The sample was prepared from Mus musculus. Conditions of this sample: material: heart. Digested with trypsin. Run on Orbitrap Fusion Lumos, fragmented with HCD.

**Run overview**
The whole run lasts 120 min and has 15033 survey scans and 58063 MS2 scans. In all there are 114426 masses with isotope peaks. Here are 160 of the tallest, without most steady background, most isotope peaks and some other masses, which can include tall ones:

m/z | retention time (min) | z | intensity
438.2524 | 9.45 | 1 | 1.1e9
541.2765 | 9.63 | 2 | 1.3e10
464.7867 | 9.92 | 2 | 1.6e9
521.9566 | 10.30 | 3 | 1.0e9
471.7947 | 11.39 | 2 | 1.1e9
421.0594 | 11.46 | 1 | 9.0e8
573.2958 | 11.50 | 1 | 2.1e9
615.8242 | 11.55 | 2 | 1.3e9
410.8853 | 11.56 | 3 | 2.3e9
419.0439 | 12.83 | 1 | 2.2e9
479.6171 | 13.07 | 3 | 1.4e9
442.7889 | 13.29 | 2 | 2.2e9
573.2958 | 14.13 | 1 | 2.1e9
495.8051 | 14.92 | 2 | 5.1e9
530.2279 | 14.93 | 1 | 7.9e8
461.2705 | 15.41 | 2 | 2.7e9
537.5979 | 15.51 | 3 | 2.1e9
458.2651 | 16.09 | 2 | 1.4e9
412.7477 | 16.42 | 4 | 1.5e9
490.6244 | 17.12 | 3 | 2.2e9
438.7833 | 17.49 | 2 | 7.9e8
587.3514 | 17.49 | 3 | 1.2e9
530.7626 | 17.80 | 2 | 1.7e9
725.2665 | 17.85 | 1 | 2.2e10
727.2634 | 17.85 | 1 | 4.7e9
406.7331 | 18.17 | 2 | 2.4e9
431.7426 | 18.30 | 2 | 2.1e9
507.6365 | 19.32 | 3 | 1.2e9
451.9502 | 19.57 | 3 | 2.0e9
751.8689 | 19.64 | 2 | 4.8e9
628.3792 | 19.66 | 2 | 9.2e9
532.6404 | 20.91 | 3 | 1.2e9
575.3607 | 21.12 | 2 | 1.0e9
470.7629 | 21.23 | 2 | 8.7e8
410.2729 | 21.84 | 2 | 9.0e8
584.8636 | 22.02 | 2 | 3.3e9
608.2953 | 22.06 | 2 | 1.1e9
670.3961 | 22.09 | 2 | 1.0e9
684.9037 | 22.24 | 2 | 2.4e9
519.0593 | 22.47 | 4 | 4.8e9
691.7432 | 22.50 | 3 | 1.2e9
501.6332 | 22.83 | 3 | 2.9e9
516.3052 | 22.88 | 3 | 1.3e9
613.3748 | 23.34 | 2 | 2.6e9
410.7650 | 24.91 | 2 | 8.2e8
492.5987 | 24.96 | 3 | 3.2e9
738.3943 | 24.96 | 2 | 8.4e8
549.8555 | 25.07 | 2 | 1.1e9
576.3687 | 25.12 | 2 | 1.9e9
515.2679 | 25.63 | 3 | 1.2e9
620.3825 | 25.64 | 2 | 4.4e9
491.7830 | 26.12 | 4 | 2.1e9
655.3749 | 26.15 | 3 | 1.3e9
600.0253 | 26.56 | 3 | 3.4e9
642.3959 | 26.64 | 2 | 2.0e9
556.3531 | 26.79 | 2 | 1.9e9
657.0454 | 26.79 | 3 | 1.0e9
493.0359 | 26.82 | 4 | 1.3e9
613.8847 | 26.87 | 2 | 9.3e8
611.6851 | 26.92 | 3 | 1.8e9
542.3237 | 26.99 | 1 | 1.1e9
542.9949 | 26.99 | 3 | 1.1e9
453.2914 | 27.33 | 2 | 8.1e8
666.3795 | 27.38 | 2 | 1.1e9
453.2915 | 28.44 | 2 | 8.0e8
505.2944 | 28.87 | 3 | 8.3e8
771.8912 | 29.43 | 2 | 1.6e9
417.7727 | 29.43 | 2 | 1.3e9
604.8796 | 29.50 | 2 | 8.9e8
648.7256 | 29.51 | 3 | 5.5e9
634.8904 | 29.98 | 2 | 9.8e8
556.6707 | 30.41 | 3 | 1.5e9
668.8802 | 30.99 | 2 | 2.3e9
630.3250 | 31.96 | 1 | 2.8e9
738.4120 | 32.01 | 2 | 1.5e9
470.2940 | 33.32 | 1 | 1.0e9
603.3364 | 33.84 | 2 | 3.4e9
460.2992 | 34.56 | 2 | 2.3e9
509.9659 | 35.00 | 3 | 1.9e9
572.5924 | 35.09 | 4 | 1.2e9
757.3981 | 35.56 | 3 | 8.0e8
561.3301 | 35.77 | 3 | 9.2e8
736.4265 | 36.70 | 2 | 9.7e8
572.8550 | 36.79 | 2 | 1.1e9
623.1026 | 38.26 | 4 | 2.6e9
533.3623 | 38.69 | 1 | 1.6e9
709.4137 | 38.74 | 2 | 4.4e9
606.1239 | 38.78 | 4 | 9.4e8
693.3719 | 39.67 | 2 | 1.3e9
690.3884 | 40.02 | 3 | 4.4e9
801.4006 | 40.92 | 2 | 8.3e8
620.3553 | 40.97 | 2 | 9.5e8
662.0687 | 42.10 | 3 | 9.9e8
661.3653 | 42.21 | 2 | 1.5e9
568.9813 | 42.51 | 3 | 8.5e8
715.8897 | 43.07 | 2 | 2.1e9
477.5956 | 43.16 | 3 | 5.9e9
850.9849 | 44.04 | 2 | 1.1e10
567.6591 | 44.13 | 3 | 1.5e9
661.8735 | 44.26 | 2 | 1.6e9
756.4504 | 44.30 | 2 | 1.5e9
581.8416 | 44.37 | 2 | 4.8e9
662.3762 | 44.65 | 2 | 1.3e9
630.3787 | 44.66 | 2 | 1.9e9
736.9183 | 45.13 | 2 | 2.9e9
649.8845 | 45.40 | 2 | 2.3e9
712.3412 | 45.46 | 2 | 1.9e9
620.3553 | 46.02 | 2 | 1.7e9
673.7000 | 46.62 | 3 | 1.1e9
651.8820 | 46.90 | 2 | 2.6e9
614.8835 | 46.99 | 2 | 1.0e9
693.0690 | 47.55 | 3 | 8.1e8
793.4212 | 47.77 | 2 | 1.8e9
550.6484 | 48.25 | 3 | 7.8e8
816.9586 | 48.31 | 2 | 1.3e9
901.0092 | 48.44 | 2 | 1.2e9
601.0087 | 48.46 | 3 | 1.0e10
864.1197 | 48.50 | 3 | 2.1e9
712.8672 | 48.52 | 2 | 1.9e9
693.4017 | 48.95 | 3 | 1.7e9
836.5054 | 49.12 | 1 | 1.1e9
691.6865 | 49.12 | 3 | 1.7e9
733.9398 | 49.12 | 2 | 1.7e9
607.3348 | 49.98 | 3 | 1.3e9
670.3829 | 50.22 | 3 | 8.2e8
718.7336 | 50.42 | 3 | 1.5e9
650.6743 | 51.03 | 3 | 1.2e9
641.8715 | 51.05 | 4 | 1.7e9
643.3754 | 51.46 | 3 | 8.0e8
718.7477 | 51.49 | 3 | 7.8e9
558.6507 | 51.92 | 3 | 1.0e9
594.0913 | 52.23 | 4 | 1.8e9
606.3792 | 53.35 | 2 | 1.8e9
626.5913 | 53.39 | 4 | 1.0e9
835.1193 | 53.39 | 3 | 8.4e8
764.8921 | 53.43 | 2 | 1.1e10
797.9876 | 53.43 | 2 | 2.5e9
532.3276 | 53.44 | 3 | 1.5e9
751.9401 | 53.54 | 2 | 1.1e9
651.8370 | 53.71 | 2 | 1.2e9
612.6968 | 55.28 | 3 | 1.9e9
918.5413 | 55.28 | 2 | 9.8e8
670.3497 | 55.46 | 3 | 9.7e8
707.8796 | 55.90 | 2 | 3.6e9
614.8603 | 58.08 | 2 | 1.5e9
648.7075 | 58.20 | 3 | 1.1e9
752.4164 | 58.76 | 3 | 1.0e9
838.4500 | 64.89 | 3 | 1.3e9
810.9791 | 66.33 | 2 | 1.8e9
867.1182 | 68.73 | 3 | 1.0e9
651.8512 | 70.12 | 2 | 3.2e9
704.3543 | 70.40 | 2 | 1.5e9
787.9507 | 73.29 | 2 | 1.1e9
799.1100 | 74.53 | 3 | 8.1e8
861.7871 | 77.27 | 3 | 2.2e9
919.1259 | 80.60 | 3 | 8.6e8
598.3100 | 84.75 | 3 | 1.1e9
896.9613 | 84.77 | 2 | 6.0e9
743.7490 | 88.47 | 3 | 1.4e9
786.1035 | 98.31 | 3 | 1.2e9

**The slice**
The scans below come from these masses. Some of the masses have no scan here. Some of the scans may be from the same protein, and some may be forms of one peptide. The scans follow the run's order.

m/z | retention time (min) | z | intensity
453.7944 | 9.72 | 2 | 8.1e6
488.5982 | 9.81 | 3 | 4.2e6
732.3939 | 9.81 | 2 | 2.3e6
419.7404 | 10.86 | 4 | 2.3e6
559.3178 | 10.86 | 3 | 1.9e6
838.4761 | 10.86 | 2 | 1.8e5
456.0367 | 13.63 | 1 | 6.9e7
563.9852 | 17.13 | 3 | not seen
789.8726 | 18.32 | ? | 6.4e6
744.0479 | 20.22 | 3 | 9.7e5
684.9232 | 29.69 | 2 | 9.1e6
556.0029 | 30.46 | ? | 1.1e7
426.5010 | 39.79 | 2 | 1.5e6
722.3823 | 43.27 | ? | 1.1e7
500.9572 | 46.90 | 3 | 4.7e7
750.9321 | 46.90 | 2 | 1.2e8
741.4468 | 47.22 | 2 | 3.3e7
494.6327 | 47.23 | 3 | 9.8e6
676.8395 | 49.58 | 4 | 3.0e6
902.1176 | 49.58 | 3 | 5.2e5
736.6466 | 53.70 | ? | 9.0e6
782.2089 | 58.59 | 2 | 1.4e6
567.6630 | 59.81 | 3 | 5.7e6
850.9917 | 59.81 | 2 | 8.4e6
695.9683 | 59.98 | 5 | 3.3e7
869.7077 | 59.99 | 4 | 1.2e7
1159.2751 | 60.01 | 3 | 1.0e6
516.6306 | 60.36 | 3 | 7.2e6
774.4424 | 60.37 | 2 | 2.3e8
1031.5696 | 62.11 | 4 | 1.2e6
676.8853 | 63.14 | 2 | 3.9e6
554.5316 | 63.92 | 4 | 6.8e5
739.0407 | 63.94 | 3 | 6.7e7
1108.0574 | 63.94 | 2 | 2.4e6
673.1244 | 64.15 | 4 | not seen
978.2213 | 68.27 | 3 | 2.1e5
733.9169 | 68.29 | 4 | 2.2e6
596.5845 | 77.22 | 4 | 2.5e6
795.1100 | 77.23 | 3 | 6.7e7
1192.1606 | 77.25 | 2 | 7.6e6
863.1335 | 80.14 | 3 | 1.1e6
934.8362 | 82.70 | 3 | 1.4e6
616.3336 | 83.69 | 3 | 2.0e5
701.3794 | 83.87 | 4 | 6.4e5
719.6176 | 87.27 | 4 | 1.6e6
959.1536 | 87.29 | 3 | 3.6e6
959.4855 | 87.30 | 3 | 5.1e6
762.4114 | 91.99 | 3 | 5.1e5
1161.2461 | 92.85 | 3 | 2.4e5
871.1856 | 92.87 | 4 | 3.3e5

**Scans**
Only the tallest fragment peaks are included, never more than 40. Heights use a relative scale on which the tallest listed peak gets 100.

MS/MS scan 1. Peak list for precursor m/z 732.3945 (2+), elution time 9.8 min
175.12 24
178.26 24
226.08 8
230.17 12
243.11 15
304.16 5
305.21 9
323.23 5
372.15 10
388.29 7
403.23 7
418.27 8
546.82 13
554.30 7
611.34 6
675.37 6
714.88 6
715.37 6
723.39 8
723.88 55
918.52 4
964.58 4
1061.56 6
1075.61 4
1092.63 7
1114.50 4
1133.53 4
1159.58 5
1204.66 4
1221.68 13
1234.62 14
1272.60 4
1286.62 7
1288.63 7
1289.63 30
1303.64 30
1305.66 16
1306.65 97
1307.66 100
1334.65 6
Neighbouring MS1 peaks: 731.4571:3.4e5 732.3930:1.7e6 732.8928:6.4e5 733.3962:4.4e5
Peaks accounted for:
175.12	y1
304.16	y2
403.23	y3
418.27	y4 2+
964.58	y5
1092.63	y6
546.82	y6 2+
1221.68	y7
611.34	y7 2+
675.37	y8 2+
243.11	b2
372.15	b3
1061.56	b6
1075.61	y6-NH3
1204.66	y7-NH3
226.08	b2-NH3
723.39	precursor-H2O 2+
723.88	precursor-NH3 2+
305.21	whole tag
Top hit: NQEQEK[+304.2071]VER
Posterior probability: 99%
Other candidates: nothing close

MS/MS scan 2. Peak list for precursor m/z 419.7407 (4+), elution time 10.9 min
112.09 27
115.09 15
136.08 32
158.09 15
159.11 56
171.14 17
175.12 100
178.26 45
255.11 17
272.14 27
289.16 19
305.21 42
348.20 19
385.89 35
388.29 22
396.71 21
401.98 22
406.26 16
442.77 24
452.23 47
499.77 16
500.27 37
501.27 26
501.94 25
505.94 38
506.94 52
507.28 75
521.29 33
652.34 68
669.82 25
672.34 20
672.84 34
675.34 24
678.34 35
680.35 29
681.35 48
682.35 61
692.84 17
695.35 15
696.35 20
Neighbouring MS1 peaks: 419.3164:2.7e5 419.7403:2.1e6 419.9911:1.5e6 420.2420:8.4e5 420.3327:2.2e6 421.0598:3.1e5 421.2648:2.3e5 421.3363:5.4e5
Peaks accounted for:
175.12	y1
289.16	y2
452.23	y3
442.77	y4 2+
385.89	y6 3+
406.26	b1
521.29	b2
396.71	b4 2+
158.09	y1-NH3
272.14	y2-NH3
112.09	Imm-R-NH3
136.08	Imm-Y
305.21	whole tag
Top hit: [+304.2071]-TDRDK[+304.2071]YNR
Posterior probability: 99%
Other candidates: nothing close

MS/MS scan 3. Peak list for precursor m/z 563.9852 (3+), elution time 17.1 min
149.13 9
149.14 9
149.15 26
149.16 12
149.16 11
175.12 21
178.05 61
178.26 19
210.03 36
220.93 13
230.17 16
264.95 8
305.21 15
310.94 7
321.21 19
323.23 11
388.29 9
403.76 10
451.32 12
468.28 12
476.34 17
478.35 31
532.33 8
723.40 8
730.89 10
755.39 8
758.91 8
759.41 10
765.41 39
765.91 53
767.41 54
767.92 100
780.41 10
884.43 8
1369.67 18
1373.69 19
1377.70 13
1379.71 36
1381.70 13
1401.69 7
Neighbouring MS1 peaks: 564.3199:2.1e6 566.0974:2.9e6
Peaks accounted for:
175.12	y1
403.76	y4 2+
468.28	b1
755.39	b4
884.43	b5
305.21	whole tag
Top hit: [+304.2071]-YGTEEQK[+304.2071]AR
Posterior probability: 90%
Other candidates: nothing close

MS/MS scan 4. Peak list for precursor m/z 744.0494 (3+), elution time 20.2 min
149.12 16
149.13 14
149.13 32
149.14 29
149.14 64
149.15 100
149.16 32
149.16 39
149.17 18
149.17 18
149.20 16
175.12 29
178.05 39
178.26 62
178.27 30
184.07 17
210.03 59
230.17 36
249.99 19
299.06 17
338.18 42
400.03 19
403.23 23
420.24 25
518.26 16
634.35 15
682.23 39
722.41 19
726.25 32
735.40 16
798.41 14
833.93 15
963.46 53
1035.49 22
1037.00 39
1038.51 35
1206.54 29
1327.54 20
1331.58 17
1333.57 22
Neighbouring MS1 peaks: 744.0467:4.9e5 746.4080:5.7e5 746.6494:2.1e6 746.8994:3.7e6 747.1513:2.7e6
Peaks accounted for:
175.12	y1
338.18	y2
963.46	y8
1206.54	y10
420.24	b1
634.35	b6 2+
798.41	b9 2+
833.93	b10 2+
Top hit: [+304.2071]-N[+0.9840]GK[+304.2071]DQDAEQAPEYR
Posterior probability: 99%
Other candidates: nothing close

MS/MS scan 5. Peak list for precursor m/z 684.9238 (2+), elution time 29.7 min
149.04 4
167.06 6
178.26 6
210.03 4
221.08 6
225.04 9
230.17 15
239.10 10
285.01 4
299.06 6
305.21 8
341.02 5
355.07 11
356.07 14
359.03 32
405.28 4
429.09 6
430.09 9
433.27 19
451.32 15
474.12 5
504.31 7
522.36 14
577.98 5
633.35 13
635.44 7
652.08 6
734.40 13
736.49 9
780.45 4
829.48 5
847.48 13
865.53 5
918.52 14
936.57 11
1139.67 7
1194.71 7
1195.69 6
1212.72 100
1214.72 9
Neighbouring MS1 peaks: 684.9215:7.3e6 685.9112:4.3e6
Peaks accounted for:
451.32	y1
522.36	y2
635.44	y3
736.49	y4
865.53	y5
936.57	y6
433.27	b1
504.31	b2
633.35	b3
734.40	b4
847.48	b5
918.52	b6
829.48	b5-H2O
405.28	a1
305.21	whole tag
Top hit: [+304.2071]-QAETLAK[+304.2071]
Posterior probability: 99%
Other candidates: nothing close

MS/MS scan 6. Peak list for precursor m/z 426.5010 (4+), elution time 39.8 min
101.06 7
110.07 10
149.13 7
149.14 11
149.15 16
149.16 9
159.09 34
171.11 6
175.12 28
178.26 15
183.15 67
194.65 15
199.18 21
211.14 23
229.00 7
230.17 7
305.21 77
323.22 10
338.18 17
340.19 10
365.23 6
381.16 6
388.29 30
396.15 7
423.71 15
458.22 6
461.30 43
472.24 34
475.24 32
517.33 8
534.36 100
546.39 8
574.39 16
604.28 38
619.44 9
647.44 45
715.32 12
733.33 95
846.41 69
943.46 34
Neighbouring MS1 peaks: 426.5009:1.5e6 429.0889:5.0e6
Peaks accounted for: no assignments
Top hit: none found

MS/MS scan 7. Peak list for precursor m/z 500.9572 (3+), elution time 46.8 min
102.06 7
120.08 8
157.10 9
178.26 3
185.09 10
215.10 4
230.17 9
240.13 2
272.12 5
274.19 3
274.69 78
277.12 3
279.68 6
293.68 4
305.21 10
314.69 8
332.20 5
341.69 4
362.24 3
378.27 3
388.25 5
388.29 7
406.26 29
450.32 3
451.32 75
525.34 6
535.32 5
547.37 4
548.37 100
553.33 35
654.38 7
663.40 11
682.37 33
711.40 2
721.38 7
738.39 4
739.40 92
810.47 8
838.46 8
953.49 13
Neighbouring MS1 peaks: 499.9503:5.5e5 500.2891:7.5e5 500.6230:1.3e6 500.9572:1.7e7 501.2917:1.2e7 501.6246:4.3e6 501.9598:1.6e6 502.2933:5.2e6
Peaks accounted for:
451.32	y1
548.37	y2
274.69	y2 2+
663.40	y3
332.20	y3 2+
406.26	b1
553.33	b2
682.37	b3
739.40	b4
838.46	b5
953.49	b6
535.32	b2-H2O
721.38	b4-H2O
378.27	a1
525.34	a2
654.38	a3
711.40	a4
810.47	a5
157.10	int. GV
215.10	int. VD
272.12	int. GVD
277.12	int. FE
102.06	Imm-E
120.08	Imm-F
305.21	whole tag
Top hit: [+304.2071]-TFEGVDPK[+304.2071]
Posterior probability: 99%
Other candidates: nothing close

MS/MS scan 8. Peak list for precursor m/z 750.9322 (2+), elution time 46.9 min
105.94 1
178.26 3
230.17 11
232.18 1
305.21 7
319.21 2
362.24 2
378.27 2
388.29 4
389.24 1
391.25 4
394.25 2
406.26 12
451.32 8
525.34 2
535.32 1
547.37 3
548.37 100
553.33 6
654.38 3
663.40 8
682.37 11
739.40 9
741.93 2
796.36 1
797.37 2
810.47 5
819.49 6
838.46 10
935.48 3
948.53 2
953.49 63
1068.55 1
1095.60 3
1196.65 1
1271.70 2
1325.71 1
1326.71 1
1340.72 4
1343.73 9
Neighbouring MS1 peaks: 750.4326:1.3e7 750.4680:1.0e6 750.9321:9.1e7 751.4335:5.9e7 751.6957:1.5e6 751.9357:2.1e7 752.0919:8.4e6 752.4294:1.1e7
Same neutral mass as scan 7, at another charge and at about the same time. Shared peaks include scan 7's b2, b3, b4, b5, b6, y1, y2 and y3.
Peaks accounted for:
451.32	y1
548.37	y2
663.40	y3
819.49	y5
948.53	y6
1095.60	y7
406.26	b1
553.33	b2
682.37	b3
739.40	b4
838.46	b5
953.49	b6
535.32	b2-H2O
935.48	b6-H2O
378.27	a1
525.34	a2
654.38	a3
810.47	a5
741.93	precursor-H2O 2+
305.21	whole tag
Top hit: [+304.2071]-TFEGVDPK[+304.2071]
Posterior probability: 99%
Other candidates: nothing close

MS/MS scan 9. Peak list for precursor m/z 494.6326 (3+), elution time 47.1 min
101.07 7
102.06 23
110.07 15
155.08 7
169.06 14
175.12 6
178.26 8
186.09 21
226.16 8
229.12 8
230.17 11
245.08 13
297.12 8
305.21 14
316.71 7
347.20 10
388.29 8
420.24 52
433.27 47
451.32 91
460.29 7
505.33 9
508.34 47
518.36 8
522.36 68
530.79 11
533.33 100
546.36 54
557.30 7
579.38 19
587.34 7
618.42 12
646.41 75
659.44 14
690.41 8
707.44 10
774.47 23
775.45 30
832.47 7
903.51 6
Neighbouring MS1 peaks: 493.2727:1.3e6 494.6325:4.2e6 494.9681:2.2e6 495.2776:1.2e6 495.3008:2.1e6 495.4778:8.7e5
Peaks accounted for:
451.32	y1
226.16	y1 2+
522.36	y2
707.44	y4
420.24	b1
533.33	b2
646.41	b3
775.45	b4
832.47	b5
690.41	y4-NH3
505.33	a2
618.42	a3
186.09	int. GQ
101.07	Imm-Q
102.06	Imm-E
305.21	whole tag
Top hit: [+304.2071]-DLLEGQAK[+304.2071]
Posterior probability: 98%
Other candidates: nothing close
Likely also present: [+304.2071]-QILDEAGK[+304.2071]/3 at m/z 494.63, with y2 508.34, b2 546.36, y3 579.38, b3 659.44, b4 774.47, b5 903.51

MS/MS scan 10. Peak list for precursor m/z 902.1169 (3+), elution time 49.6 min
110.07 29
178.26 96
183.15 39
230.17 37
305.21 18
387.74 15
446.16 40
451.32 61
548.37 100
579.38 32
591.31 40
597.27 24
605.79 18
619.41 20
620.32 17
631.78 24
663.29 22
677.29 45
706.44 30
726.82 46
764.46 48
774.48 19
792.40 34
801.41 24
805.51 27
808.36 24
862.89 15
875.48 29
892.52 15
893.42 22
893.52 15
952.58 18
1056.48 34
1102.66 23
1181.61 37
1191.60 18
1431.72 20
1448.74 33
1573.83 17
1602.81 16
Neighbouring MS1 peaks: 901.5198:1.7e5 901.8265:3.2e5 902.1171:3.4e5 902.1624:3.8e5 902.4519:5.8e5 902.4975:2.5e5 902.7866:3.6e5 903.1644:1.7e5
Peaks accounted for:
451.32	y1
548.37	y2
619.41	y3
706.44	y4
805.51	y5
952.58	y6
620.32	b3
893.42	b6
1056.48	b7
597.27	b8 2+
677.29	b9 2+
726.82	b10 2+
808.36	b11 2+
110.07	Imm-H
305.21	whole tag
Top hit: [+304.2071]-AEDSGEYHC[+57.0215]VYHFVSAPK[+304.2071]
Posterior probability: 99%
Other candidates: nothing close

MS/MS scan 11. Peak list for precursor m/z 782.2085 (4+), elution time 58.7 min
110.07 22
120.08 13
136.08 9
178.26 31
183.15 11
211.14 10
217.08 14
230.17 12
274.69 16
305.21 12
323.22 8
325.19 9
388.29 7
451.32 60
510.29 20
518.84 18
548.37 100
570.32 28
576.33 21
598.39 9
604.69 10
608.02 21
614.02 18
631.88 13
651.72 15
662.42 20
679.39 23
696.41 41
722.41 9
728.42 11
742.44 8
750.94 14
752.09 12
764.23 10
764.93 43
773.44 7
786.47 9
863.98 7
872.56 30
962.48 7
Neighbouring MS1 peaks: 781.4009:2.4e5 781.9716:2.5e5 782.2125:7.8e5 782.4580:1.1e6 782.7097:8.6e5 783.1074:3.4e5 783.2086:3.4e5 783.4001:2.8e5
Peaks accounted for: no assignments
Top hit: no reliable match

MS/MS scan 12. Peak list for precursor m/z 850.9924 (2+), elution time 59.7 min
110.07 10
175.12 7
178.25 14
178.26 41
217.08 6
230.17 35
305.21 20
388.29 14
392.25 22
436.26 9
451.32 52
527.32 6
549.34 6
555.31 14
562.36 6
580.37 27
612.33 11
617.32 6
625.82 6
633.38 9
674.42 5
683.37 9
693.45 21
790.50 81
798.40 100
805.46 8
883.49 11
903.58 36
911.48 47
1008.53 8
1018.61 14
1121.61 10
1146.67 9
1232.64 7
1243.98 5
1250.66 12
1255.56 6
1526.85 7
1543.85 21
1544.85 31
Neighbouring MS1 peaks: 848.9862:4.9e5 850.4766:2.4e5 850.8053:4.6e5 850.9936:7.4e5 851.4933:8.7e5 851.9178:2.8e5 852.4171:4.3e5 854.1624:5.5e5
Peaks accounted for:
451.32	y1
580.37	y2
693.45	y3
790.50	y4
903.58	y5
1018.61	y6
1146.67	y8
392.25	b1
555.31	b2
612.33	b3
683.37	b4
798.40	b5
911.48	b6
1008.53	b7
1121.61	b8
1250.66	b9
562.36	y2-H2O
527.32	a2
883.49	a6
305.21	whole tag
Top hit: [+304.2071]-SYGADLPLEK[+304.2071]
Posterior probability: 99%
Other candidates: nothing close

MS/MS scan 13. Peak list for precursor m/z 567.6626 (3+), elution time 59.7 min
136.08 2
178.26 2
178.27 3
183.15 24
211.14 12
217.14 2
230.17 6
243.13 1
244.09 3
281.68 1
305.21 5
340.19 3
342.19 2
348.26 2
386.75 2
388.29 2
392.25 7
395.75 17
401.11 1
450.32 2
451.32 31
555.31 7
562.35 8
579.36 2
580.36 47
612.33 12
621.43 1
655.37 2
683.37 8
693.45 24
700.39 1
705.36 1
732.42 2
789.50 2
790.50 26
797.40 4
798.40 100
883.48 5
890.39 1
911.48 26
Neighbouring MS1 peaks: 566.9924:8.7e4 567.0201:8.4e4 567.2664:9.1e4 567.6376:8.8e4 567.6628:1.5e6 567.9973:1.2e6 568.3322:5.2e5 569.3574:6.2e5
The same neutral mass as scan 12, in a different charge state and at about the same time. Shared peaks include that scan's b3, b4, b5, b6, y1, y2, y3 and y4.
Peaks accounted for:
451.32	y1
580.36	y2
693.45	y3
790.50	y4
395.75	y4 2+
655.37	y9 2+
392.25	b1
555.31	b2
612.33	b3
683.37	b4
798.40	b5
911.48	b6
562.35	y2-H2O
281.68	y2-H2O 2+
386.75	y4-H2O 2+
883.48	a6
183.15	int. LP-CO
211.14	int. LP
243.13	int. LE
244.09	int. GAD
340.19	int. PLE
136.08	Imm-Y
305.21	whole tag
Top hit: [+304.2071]-SYGADLPLEK[+304.2071]
Posterior probability: 99%
Other candidates: nothing close

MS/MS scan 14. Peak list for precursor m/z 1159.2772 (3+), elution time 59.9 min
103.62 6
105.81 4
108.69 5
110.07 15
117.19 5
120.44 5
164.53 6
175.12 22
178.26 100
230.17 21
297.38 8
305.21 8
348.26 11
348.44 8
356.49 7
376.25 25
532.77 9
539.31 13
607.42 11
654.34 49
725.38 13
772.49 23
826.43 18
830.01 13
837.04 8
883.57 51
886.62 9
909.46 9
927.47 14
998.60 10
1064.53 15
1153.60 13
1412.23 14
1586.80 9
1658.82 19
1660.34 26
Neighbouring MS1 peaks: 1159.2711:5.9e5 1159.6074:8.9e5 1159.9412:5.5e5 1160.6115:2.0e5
Peaks accounted for:
175.12	y1
607.42	y2
883.57	y4
998.60	y5
772.49	y7 2+
830.01	y8 2+
376.25	b1
539.31	b2
654.34	b3
725.38	b4
826.43	b5
927.47	b6
1064.53	b7
532.77	b7 2+
909.46	b6-H2O
348.26	a1
1153.60	precursor-NH3 3+
110.07	Imm-H
305.21	whole tag
Top hit: [+304.2071]-AYDATTHFETTC[+57.0215]DDIK[+304.2071]DIYK[+304.2071]R
Posterior probability: 99%
Other candidates: nothing close

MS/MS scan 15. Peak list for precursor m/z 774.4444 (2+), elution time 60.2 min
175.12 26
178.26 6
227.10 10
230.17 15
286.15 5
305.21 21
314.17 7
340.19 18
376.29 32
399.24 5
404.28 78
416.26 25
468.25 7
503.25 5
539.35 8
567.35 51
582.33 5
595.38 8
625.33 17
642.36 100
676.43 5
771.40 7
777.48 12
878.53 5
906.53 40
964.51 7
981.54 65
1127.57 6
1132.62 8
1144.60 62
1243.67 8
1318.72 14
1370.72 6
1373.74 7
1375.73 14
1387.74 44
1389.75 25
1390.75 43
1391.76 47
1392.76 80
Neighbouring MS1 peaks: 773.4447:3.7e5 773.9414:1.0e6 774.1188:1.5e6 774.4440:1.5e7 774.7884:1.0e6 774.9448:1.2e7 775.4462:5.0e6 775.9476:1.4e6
Peaks accounted for:
175.12	y1
416.26	y3
642.36	y5
771.40	y6
981.54	y8
1144.60	y9
404.28	b1
567.35	b2
777.48	b4
906.53	b5
1132.62	b7
286.15	y2-NH3
399.24	y3-NH3
625.33	y5-NH3
964.51	y8-NH3
1127.57	y9-NH3
376.29	a1
539.35	a2
878.53	a5
227.10	int. EP
340.19	int. PLE
468.25	int. PELQ
503.25	int. YPLE
305.21	whole tag
Top hit: [+304.2071]-VYPLEPELQR
Posterior probability: 99%
Other candidates: nothing close

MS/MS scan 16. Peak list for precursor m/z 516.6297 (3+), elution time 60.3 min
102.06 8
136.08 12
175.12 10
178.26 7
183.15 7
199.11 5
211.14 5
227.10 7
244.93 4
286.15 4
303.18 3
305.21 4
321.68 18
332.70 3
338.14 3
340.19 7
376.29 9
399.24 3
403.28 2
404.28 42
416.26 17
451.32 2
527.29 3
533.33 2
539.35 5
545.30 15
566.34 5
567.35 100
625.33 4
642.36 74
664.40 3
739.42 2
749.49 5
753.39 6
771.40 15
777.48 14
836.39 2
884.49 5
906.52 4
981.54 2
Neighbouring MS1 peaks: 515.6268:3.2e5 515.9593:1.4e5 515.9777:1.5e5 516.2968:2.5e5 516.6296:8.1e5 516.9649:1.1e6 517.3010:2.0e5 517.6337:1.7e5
The same neutral mass as scan 15, at another charge and at about the same time. Shared peaks include that scan's b2, b4, b5, y1, y3, y5, y6 and y8.
Peaks accounted for:
175.12	y1
303.18	y2
416.26	y3
545.30	y4
642.36	y5
321.68	y5 2+
771.40	y6
884.49	y7
981.54	y8
404.28	b1
567.35	b2
664.40	b3
777.48	b4
906.52	b5
286.15	y2-NH3
399.24	y3-NH3
527.29	y4-H2O
625.33	y5-NH3
753.39	y6-H2O
376.29	a1
539.35	a2
749.49	a4
183.15	int. PL-CO
199.11	int. EP-CO
211.14	int. PL
227.10	int. EP
340.19	int. PLE
102.06	Imm-E
136.08	Imm-Y
305.21	whole tag
Top hit: [+304.2071]-VYPLEPELQR
Posterior probability: 99%
Other candidates: nothing close

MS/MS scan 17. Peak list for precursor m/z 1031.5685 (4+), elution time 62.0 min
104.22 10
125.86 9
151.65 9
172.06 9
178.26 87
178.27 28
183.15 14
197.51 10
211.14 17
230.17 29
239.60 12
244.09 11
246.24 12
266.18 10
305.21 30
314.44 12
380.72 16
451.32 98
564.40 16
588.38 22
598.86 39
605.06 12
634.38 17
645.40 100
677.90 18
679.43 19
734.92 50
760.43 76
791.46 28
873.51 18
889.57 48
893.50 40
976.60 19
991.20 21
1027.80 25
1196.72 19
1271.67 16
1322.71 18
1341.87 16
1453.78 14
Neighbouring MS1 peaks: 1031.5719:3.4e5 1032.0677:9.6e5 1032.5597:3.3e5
Peaks accounted for:
451.32	y1
588.38	y2
645.40	y3
760.43	y4
380.72	y4 2+
873.51	y5
1271.67	y17 2+
1196.72	b6
598.86	b6 2+
634.38	b7 2+
677.90	b8 2+
734.92	b9 2+
791.46	b10 2+
305.21	whole tag
Top hit: [+304.2071]-K[+304.2071]VASSDASNIEASIK[+304.2071]EEDNSYVIN[+0.9840]GHK[+304.2071]
Posterior probability: 90%
Other candidates: nothing close

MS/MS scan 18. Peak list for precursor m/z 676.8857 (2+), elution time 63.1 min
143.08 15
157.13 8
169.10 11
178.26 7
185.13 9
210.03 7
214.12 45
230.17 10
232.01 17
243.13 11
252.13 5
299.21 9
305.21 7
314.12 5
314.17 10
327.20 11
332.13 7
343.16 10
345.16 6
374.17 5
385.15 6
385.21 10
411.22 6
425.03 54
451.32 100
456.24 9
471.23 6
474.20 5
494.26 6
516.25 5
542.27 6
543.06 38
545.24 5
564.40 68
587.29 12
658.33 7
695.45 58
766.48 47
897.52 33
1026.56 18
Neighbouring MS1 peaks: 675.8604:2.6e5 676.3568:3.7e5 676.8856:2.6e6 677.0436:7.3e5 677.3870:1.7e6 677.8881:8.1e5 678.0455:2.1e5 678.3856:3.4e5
Peaks accounted for:
451.32	y1
564.40	y2
695.45	y3
766.48	y4
897.52	y5
1026.56	y6
143.08	b2
214.12	b3
327.20	b4
456.24	b5
587.29	b6
658.33	b7
299.21	a4
157.13	int. AL-CO
185.13	int. AL
243.13	int. LE
314.12	int. EMA-H2O
314.17	int. ALE
332.13	int. EMA
374.17	int. LEM
385.21	int. AALE
305.21	whole tag
Top hit: AAALEMAMIK[+304.2071]
Posterior probability: 99%
Other candidates: nothing close

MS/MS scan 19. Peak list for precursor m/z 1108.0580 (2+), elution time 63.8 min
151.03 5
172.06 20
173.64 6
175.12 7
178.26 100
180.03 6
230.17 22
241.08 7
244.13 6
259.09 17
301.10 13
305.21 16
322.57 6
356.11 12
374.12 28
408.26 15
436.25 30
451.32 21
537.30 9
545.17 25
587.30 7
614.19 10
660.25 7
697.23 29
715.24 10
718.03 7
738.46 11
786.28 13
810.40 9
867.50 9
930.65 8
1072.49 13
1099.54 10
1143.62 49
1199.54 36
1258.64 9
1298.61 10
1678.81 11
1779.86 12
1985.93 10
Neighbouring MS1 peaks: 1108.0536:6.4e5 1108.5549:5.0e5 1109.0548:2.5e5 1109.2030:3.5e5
Peaks accounted for:
175.12	y1
738.46	y3
867.50	y4
1143.62	y6
1258.64	y7
1678.81	y11
1779.86	y12
436.25	b1
537.30	b2
810.40	b5
1072.49	b7
408.26	a1
1099.54	precursor-NH3 2+
305.21	whole tag
Top hit: [+304.2071]-MTGSEFDFEEMK[+304.2071]R
Posterior probability: 99%
Other candidates: nothing close

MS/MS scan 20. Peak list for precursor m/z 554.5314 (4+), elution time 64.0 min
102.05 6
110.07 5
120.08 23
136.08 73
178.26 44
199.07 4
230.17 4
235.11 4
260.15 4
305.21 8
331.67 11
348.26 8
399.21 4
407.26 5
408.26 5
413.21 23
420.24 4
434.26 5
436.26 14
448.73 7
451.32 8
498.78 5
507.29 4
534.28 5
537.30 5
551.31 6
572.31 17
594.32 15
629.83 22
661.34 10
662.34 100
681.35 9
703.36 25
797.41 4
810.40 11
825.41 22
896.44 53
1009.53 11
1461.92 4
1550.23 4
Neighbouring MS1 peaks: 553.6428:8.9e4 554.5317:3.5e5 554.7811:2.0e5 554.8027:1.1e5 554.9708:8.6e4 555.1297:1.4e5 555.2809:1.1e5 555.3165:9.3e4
Same neutral mass as scan 19, in a different charge state and at about the same time. Recurring here: that scan's b1, b2 and b5.
Peaks accounted for:
434.26	y4 2+
498.78	y5 2+
572.31	y6 2+
629.83	y7 2+
703.36	y8 2+
436.26	b1
537.30	b2
594.32	b3
681.35	b4
810.40	b5
408.26	a1
102.05	Imm-E
120.08	Imm-F
305.21	whole tag
Top hit: [+304.2071]-MTGSEFDFEEMK[+304.2071]R
Posterior probability: 99%
Other candidates: nothing close

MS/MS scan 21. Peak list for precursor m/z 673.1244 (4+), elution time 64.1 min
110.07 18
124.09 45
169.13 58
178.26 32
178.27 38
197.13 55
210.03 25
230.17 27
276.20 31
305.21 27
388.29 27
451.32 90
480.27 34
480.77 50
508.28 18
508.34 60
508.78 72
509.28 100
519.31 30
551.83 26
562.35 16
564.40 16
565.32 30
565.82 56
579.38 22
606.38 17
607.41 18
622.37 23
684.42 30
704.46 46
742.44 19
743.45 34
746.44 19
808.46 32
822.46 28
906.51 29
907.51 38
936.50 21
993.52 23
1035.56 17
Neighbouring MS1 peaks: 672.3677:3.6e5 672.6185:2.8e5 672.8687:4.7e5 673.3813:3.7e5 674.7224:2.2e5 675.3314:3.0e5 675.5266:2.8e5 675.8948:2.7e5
Peaks accounted for:
451.32	y1
508.34	y2
607.41	y3
704.46	y4
606.38	b3
822.46	b5
684.42	b7 2+
993.52	b12 2+
508.78	y7-NH3 2+
305.21	whole tag
Top hit: [+304.2071]-STISEIK[+304.2071]EC[+57.0215]AEEPVGK[+304.2071]
Posterior probability: 90%
Other candidates: nothing close

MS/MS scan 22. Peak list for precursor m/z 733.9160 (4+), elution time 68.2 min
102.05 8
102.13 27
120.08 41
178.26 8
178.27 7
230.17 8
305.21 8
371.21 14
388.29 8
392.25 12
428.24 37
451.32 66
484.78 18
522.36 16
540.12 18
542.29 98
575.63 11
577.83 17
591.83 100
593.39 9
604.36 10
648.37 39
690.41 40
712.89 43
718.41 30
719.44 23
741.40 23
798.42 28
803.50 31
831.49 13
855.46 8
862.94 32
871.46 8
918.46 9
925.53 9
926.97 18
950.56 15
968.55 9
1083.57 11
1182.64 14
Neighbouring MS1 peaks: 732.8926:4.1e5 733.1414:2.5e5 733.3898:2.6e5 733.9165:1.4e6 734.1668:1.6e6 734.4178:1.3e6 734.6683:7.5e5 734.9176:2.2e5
Peaks accounted for:
604.36	b3
371.21	b4 2+
855.46	b5
428.24	b5 2+
968.55	b6
484.78	b6 2+
1083.57	b7
542.29	b7 2+
1182.64	b8
591.83	b8 2+
648.37	b9 2+
712.89	b10 2+
741.40	b11 2+
798.42	b12 2+
862.94	b13 2+
926.97	b14 2+
803.50	y5-NH3
918.46	b14-NH3 2+
102.05	Imm-E
120.08	Imm-F
305.21	whole tag
Top hit: [+304.2071]-LGEHNIDVLEGNEQFINAAK[+304.2071]I
Posterior probability: 90%
Other candidates: nothing close

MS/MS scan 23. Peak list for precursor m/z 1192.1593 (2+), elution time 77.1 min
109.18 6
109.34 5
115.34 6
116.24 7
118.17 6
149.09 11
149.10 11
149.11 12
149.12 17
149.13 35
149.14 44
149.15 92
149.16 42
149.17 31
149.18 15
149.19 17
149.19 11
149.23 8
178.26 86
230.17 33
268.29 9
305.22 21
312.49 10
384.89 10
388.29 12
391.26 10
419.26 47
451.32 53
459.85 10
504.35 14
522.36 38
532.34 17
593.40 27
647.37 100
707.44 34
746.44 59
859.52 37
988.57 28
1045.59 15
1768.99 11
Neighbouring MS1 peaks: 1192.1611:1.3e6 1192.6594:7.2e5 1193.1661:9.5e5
Peaks accounted for:
451.32	y1
522.36	y2
593.40	y3
707.44	y4
419.26	b1
532.34	b2
647.37	b3
746.44	b4
859.52	b5
988.57	b6
1045.59	b7
391.26	a1
504.35	a2
305.22	whole tag
Top hit: [+304.2071]-NIDVLEGNEQFINAAK[+304.2071]
Posterior probability: 99%
Other candidates: nothing close

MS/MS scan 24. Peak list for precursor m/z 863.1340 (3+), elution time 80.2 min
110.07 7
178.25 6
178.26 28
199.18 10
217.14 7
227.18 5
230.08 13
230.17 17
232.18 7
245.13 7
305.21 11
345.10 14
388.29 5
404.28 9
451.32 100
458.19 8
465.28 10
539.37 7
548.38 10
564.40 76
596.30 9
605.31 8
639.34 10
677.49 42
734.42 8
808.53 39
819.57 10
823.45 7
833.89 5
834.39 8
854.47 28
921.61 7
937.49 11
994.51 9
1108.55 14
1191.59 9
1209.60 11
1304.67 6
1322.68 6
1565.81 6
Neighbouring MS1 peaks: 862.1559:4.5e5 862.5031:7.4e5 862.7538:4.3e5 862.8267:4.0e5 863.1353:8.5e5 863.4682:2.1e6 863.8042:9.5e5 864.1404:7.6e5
Peaks accounted for:
451.32	y1
564.40	y2
677.49	y3
808.53	y4
921.61	y5
227.18	b2
465.28	b4
823.45	b7
937.49	b8
994.51	b9
1108.55	b10
1209.60	b11
605.31	b11 2+
1322.68	b12
833.89	b15 2+
1191.59	b11-H2O
596.30	b11-H2O 2+
1304.67	b12-H2O
199.18	a2
217.14	int. IM-CO
230.08	int. DN
245.13	int. IM
345.10	int. DND
458.19	int. LDND
110.07	Imm-H
305.21	whole tag
834.39	b15 2+ isotope
Top hit: IITHPNFNGNTLDNDIMLIK[+304.2071]
Posterior probability: 99%
Other candidates: nothing close

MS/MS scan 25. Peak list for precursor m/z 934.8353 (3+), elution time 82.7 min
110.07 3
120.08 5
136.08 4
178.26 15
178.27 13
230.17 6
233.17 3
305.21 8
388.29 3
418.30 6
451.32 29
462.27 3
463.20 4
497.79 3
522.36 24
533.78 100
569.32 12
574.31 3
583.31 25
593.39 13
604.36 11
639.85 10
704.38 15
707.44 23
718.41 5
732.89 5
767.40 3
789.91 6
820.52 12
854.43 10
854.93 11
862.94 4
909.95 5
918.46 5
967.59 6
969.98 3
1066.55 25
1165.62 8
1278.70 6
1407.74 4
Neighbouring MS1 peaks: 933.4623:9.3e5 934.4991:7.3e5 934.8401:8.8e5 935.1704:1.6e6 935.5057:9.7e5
Compared with scan 23, this peptide measures about 419.18 Da heavier. Recurring here: scan 23's y1, y2, y3 and y4. Shifted by that mass: scan 23's b3 to 1066.55 (b7 here), b4 to 1165.62 (b8 here), b5 to 1278.70 (b9 here), b6 to 1407.74 (b10 here).
Peaks accounted for:
451.32	y1
522.36	y2
593.39	y3
707.44	y4
820.52	y5
967.59	y6
418.30	b1
604.36	b3
1066.55	b7
533.78	b7 2+
1165.62	b8
583.31	b8 2+
1278.70	b9
639.85	b9 2+
1407.74	b10
704.38	b10 2+
732.89	b11 2+
789.91	b12 2+
854.43	b13 2+
918.46	b14 2+
574.31	b8-H2O 2+
909.95	b14-NH3 2+
463.20	int. HN[-17.0265]ID
110.07	Imm-H
120.08	Imm-F
305.21	whole tag
854.93	b13 2+ isotope
Top hit: [+304.2071]-LGEHN[-17.0265]IDVLEGNEQFINAAK[+304.2071]
Posterior probability: 70%
Other candidates: none of these, probability 30%

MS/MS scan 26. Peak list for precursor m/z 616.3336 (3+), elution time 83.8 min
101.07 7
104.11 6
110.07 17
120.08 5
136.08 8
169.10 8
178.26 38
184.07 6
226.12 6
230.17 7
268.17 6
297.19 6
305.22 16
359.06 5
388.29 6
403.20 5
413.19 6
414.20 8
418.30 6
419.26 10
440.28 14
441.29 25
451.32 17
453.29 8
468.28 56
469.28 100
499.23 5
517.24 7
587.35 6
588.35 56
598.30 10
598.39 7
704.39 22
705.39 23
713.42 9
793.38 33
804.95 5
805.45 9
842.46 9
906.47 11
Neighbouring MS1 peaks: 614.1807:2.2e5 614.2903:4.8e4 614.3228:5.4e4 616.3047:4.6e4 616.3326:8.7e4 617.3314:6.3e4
Peaks accounted for:
451.32	y1
598.39	y2
713.42	y3
842.46	y4
419.26	b1
793.38	b4
906.47	b5
101.07	Imm-Q
120.08	Imm-F
305.22	whole tag
Top hit: [+304.2071]-NMQDLVEDFK[+304.2071]
Posterior probability: 95%
Other candidates: nothing close

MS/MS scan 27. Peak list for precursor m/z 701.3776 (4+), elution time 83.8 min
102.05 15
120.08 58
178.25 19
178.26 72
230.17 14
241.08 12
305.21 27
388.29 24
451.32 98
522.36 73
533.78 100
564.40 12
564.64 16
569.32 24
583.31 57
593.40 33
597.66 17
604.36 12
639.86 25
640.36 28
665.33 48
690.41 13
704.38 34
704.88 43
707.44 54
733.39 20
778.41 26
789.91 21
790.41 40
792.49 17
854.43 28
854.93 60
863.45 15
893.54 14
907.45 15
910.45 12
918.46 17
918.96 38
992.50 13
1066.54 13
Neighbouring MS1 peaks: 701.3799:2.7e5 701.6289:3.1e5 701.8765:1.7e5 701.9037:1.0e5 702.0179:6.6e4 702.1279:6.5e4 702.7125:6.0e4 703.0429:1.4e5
Compared with scan 23, the neutral mass is about 419.18 Da heavier. Recurring here: scan 23's y1, y2, y3 and y4. Moved by the same mass: scan 23's b3 to 1066.54 (b7 here).
Peaks accounted for:
451.32	y1
522.36	y2
593.40	y3
707.44	y4
604.36	b3
1066.54	b7
533.78	b7 2+
583.31	b8 2+
639.86	b9 2+
704.38	b10 2+
789.91	b12 2+
854.43	b13 2+
918.46	b14 2+
690.41	y4-NH3
102.05	Imm-E
120.08	Imm-F
305.21	whole tag
640.36	b9 2+ isotope
704.88	b10 2+ isotope
Top hit: [+304.2071]-LGEHN[-17.0265]IDVLEGNEQFINAAK[+304.2071]
Posterior probability: 70%
Other candidates: none of these, probability 30%

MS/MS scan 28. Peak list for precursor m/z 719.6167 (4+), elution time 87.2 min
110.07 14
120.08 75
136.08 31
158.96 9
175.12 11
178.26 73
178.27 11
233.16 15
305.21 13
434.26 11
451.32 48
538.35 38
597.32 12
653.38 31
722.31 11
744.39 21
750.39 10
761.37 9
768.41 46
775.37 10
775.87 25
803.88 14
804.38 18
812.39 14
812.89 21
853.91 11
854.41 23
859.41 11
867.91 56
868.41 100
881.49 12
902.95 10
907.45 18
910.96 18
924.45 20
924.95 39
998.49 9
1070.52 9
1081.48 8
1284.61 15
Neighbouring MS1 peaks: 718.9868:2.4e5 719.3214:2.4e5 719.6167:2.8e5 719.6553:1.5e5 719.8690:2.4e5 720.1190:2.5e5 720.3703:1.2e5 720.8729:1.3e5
Peaks accounted for:
451.32	y1
538.35	y2
653.38	y3
768.41	y4
881.49	y5
434.26	b1
597.32	b2
744.39	b3
907.45	b4
1070.52	b5
1284.61	b7
775.37	b9 2+
803.88	b10 2+
867.91	b11 2+
924.45	b12 2+
750.39	y4-H2O
110.07	Imm-H
120.08	Imm-F
136.08	Imm-Y
305.21	whole tag
804.38	b10 2+ isotope
868.41	b11 2+ isotope
924.95	b12 2+ isotope
Top hit: [+304.2071]-EYFYYVDHQGQLFLDDSK[+304.2071]
Posterior probability: 99%
Other candidates: nothing close

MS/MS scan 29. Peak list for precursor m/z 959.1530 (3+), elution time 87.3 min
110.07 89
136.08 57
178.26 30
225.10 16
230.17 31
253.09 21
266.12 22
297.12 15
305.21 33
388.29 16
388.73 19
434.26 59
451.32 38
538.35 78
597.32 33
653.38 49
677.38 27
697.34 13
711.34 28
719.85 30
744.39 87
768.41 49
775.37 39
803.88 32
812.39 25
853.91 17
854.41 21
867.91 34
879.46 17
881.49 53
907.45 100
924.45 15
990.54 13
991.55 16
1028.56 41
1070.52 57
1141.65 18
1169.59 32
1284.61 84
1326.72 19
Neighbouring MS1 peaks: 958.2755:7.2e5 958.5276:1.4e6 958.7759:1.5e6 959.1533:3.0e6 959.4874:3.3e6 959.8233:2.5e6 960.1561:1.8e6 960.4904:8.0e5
Same neutral mass as scan 28, in a different charge state and at about the same time. Recurring here: scan 28's b10 2+, b11 2+, b12 2+, y1, y2, y3, y4 and y5.
Peaks accounted for:
451.32	y1
538.35	y2
653.38	y3
768.41	y4
881.49	y5
1028.56	y6
1141.65	y7
1326.72	y9
434.26	b1
597.32	b2
744.39	b3
907.45	b4
1070.52	b5
1169.59	b6
1284.61	b7
711.34	b8 2+
775.37	b9 2+
803.88	b10 2+
867.91	b11 2+
924.45	b12 2+
879.46	a4
225.10	int. DH-CO
253.09	int. DH
266.12	int. HQ
110.07	Imm-H
136.08	Imm-Y
305.21	whole tag
Top hit: [+304.2071]-EYFYYVDHQGQLFLDDSK[+304.2071]
Posterior probability: 99%
Other candidates: nothing close

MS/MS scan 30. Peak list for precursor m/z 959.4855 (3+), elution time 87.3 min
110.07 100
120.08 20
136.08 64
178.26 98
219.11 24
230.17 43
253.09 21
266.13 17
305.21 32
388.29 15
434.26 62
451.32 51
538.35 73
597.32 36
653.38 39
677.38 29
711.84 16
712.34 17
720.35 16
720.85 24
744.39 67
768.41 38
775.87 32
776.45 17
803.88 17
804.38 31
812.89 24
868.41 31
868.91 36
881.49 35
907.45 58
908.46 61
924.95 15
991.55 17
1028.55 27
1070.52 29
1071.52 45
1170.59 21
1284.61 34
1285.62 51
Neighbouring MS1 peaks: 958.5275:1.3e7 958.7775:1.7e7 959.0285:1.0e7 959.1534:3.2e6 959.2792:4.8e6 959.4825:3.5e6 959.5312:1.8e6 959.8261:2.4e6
Peaks accounted for:
451.32	y1
538.35	y2
653.38	y3
768.41	y4
881.49	y5
1028.55	y6
434.26	b1
597.32	b2
744.39	b3
907.45	b4
1070.52	b5
1284.61	b7
924.95	b12 2+
253.09	int. DH
110.07	Imm-H
120.08	Imm-F
136.08	Imm-Y
305.21	whole tag
908.46	b4 isotope
1285.62	b7 isotope
Top hit: [+304.2071]-EYFYYVDHQ[+0.9840]GQLFLDDSK[+304.2071]
Posterior probability: 40%
Other candidates: [+304.2071]-EYFYYVDHQGQLFLDDSK[+304.2071] as its M+1 isotope, probability 25%; [+304.2071]-EYFYYVDHQGQ[+0.9840]LFLDDSK[+304.2071], probability 25%

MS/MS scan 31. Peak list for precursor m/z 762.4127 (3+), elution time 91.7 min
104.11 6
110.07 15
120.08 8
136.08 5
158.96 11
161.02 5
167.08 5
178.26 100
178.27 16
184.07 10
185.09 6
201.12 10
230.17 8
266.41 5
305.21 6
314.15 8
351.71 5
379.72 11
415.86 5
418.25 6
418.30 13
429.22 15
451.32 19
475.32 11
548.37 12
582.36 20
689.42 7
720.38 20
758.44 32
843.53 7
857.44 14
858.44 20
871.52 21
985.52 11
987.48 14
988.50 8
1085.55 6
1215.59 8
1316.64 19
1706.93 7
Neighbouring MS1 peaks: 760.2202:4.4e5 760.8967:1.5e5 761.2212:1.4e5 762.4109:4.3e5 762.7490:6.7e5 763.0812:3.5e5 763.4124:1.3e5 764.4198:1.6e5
Peaks accounted for:
720.38	y7
857.44	y8
429.22	y8 2+
1085.55	y10
418.30	b1
475.32	b2
758.44	b5
871.52	b6
843.53	a6
110.07	Imm-H
120.08	Imm-F
305.21	whole tag
Top hit: [+304.2071]-IGPEGLVTEVEHGGFLGNR
Posterior probability: 90%
Other candidates: nothing close

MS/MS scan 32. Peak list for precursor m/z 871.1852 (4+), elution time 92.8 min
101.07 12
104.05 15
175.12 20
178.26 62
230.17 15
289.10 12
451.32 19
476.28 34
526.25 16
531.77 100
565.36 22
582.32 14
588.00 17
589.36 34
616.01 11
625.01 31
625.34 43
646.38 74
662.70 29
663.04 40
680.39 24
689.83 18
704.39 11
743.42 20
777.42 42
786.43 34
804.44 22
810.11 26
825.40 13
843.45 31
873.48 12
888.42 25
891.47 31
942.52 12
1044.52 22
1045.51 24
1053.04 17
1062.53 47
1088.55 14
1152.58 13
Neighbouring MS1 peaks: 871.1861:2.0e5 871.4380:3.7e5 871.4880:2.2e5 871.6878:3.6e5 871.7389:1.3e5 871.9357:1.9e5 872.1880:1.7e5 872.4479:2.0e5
Peaks accounted for:
175.12	y1
1062.53	y9
531.77	y9 2+
476.28	b2
589.36	b3
646.38	b4
777.42	b5
891.47	b6
704.39	y5-H2O
1044.52	y9-H2O
1045.51	y9-NH3
289.10	int. C[+57.0215]Q
101.07	Imm-Q
104.05	Imm-M
Top hit: [+304.2071]-GNLGMNC[+57.0215]QQALQTLIQETDPGADYRIDR
Posterior probability: 90%
Other candidates: nothing close

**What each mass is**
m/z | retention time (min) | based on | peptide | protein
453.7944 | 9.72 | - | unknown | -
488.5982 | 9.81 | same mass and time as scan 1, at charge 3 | NQEQEK[+304.2071]VER | Eif3c
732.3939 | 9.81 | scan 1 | NQEQEK[+304.2071]VER | Eif3c
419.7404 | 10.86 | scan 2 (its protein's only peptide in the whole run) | [+304.2071]-TDRDK[+304.2071]YNR | Ube2d3 (or a close relative) (rests on one peptide)
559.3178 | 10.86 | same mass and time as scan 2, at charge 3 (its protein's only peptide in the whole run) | [+304.2071]-TDRDK[+304.2071]YNR | Ube2d3 (or a close relative) (rests on one peptide)
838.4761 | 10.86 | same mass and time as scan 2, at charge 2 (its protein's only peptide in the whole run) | [+304.2071]-TDRDK[+304.2071]YNR | Ube2d3 (or a close relative) (rests on one peptide)
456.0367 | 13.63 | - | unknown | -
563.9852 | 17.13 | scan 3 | [+304.2071]-YGTEEQK[+304.2071]AR | Acad12
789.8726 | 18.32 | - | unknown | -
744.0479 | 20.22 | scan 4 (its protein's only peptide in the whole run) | [+304.2071]-N[+0.9840]GK[+304.2071]DQDAEQAPEYR | Mog (rests on one peptide)
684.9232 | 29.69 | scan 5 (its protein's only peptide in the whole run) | [+304.2071]-QAETLAK[+304.2071] | Sec14l3 (rests on one peptide)
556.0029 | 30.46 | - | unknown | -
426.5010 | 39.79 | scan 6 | unknown | -
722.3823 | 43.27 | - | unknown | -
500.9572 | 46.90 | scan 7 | [+304.2071]-TFEGVDPK[+304.2071] | Gdi2
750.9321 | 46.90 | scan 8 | [+304.2071]-TFEGVDPK[+304.2071] | Gdi2
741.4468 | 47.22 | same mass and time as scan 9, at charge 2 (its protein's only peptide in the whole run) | [+304.2071]-DLLEGQAK[+304.2071] | Dnajc19 (rests on one peptide)
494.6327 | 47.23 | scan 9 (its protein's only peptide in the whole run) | [+304.2071]-DLLEGQAK[+304.2071] | Dnajc19 (rests on one peptide)
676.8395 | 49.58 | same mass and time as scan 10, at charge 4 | [+304.2071]-AEDSGEYHC[+57.0215]VYHFVSAPK[+304.2071] | Nptn
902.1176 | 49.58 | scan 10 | [+304.2071]-AEDSGEYHC[+57.0215]VYHFVSAPK[+304.2071] | Nptn
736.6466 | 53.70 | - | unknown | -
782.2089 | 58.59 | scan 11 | unknown | -
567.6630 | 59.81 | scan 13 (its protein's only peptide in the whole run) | [+304.2071]-SYGADLPLEK[+304.2071] | Acox3 (rests on one peptide)
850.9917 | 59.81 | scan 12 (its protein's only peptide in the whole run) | [+304.2071]-SYGADLPLEK[+304.2071] | Acox3 (rests on one peptide)
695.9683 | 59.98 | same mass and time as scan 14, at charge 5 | [+304.2071]-AYDATTHFETTC[+57.0215]DDIK[+304.2071]DIYK[+304.2071]R | Gdi2
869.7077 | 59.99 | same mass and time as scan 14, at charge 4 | [+304.2071]-AYDATTHFETTC[+57.0215]DDIK[+304.2071]DIYK[+304.2071]R | Gdi2
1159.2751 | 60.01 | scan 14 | [+304.2071]-AYDATTHFETTC[+57.0215]DDIK[+304.2071]DIYK[+304.2071]R | Gdi2
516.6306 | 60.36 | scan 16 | [+304.2071]-VYPLEPELQR | Acad12
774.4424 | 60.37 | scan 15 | [+304.2071]-VYPLEPELQR | Acad12
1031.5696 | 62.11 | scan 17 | [+304.2071]-K[+304.2071]VASSDASNIEASIK[+304.2071]EEDNSYVIN[+0.9840]GHK[+304.2071] | Acad12
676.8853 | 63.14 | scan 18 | AAALEMAMIK[+304.2071] | Acad12
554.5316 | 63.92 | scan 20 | [+304.2071]-MTGSEFDFEEMK[+304.2071]R | Gdi2
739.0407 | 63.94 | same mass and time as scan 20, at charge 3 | [+304.2071]-MTGSEFDFEEMK[+304.2071]R | Gdi2
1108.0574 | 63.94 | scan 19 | [+304.2071]-MTGSEFDFEEMK[+304.2071]R | Gdi2
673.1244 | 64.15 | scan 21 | [+304.2071]-STISEIK[+304.2071]EC[+57.0215]AEEPVGK[+304.2071] | Glg1
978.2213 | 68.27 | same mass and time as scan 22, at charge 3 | [+304.2071]-LGEHNIDVLEGNEQFINAAK[+304.2071]I | Trypsin (P00761) of Sus scrofa, a contaminant
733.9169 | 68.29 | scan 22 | [+304.2071]-LGEHNIDVLEGNEQFINAAK[+304.2071]I | Trypsin (P00761) of Sus scrofa, a contaminant
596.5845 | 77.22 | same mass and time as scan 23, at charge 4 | [+304.2071]-NIDVLEGNEQFINAAK[+304.2071] | Trypsin (P00761) of Sus scrofa, a contaminant
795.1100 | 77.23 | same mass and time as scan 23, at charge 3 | [+304.2071]-NIDVLEGNEQFINAAK[+304.2071] | Trypsin (P00761) of Sus scrofa, a contaminant
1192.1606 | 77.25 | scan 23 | [+304.2071]-NIDVLEGNEQFINAAK[+304.2071] | Trypsin (P00761) of Sus scrofa, a contaminant
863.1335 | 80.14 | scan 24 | IITHPNFNGNTLDNDIMLIK[+304.2071] | Trypsin (P00761) of Sus scrofa, a contaminant
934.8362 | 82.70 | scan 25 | [+304.2071]-LGEHN[-17.0265]IDVLEGNEQFINAAK[+304.2071] (uncertain) | Trypsin (P00761) of Sus scrofa, a contaminant, if the peptide is right
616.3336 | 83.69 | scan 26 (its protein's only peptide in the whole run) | [+304.2071]-NMQDLVEDFK[+304.2071] | Krt2 (or a close relative), a contaminant (rests on one peptide)
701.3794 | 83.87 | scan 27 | [+304.2071]-LGEHN[-17.0265]IDVLEGNEQFINAAK[+304.2071] (uncertain) | Trypsin (P00761) of Sus scrofa, a contaminant, if the peptide is right
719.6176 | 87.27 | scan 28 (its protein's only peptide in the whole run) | [+304.2071]-EYFYYVDHQGQLFLDDSK[+304.2071] | UPF0598 protein C8orf82 homolog (Q8VE95) (rests on one peptide)
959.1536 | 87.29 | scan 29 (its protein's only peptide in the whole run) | [+304.2071]-EYFYYVDHQGQLFLDDSK[+304.2071] | UPF0598 protein C8orf82 homolog (Q8VE95) (rests on one peptide)
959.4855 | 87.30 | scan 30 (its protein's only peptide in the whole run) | [+304.2071]-EYFYYVDHQ[+0.9840]GQLFLDDSK[+304.2071] (modification uncertain) | UPF0598 protein C8orf82 homolog (Q8VE95) (rests on one peptide)
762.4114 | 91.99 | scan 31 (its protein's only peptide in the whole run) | [+304.2071]-IGPEGLVTEVEHGGFLGNR | Pklr (rests on one peptide)
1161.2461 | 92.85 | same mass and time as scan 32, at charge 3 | [+304.2071]-GNLGMNC[+57.0215]QQALQTLIQETDPGADYRIDR | Glg1
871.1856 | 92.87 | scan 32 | [+304.2071]-GNLGMNC[+57.0215]QQALQTLIQETDPGADYRIDR | Glg1

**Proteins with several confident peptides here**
- Scans 3, 15, 16, 17 and 18: 4 peptides of Acyl-Coenzyme A dehydrogenase family, member 12 (Acad12, D3Z7X0). These scans cover residues 169-178, 261-269, 289-315 and 479-488 of its 555 residues.
- Scans 7, 8, 14, 19 and 20: 3 peptides of Rab GDP dissociation inhibitor beta (Gdi2, Q61598). These scans cover residues 157-164 and 403-436 of its 445 residues.
- Scans 21 and 32: 2 peptides of Golgi apparatus protein 1 (Glg1, Q61543). These scans cover residues 178-193 and 470-497 of its 1175 residues.
- Scans 22, 23 and 24: 3 peptides of Trypsin (P00761, Sus scrofa), a common contaminant. These scans cover residues 58-97 of its 231 residues. Scans 25 and 27 may belong here too.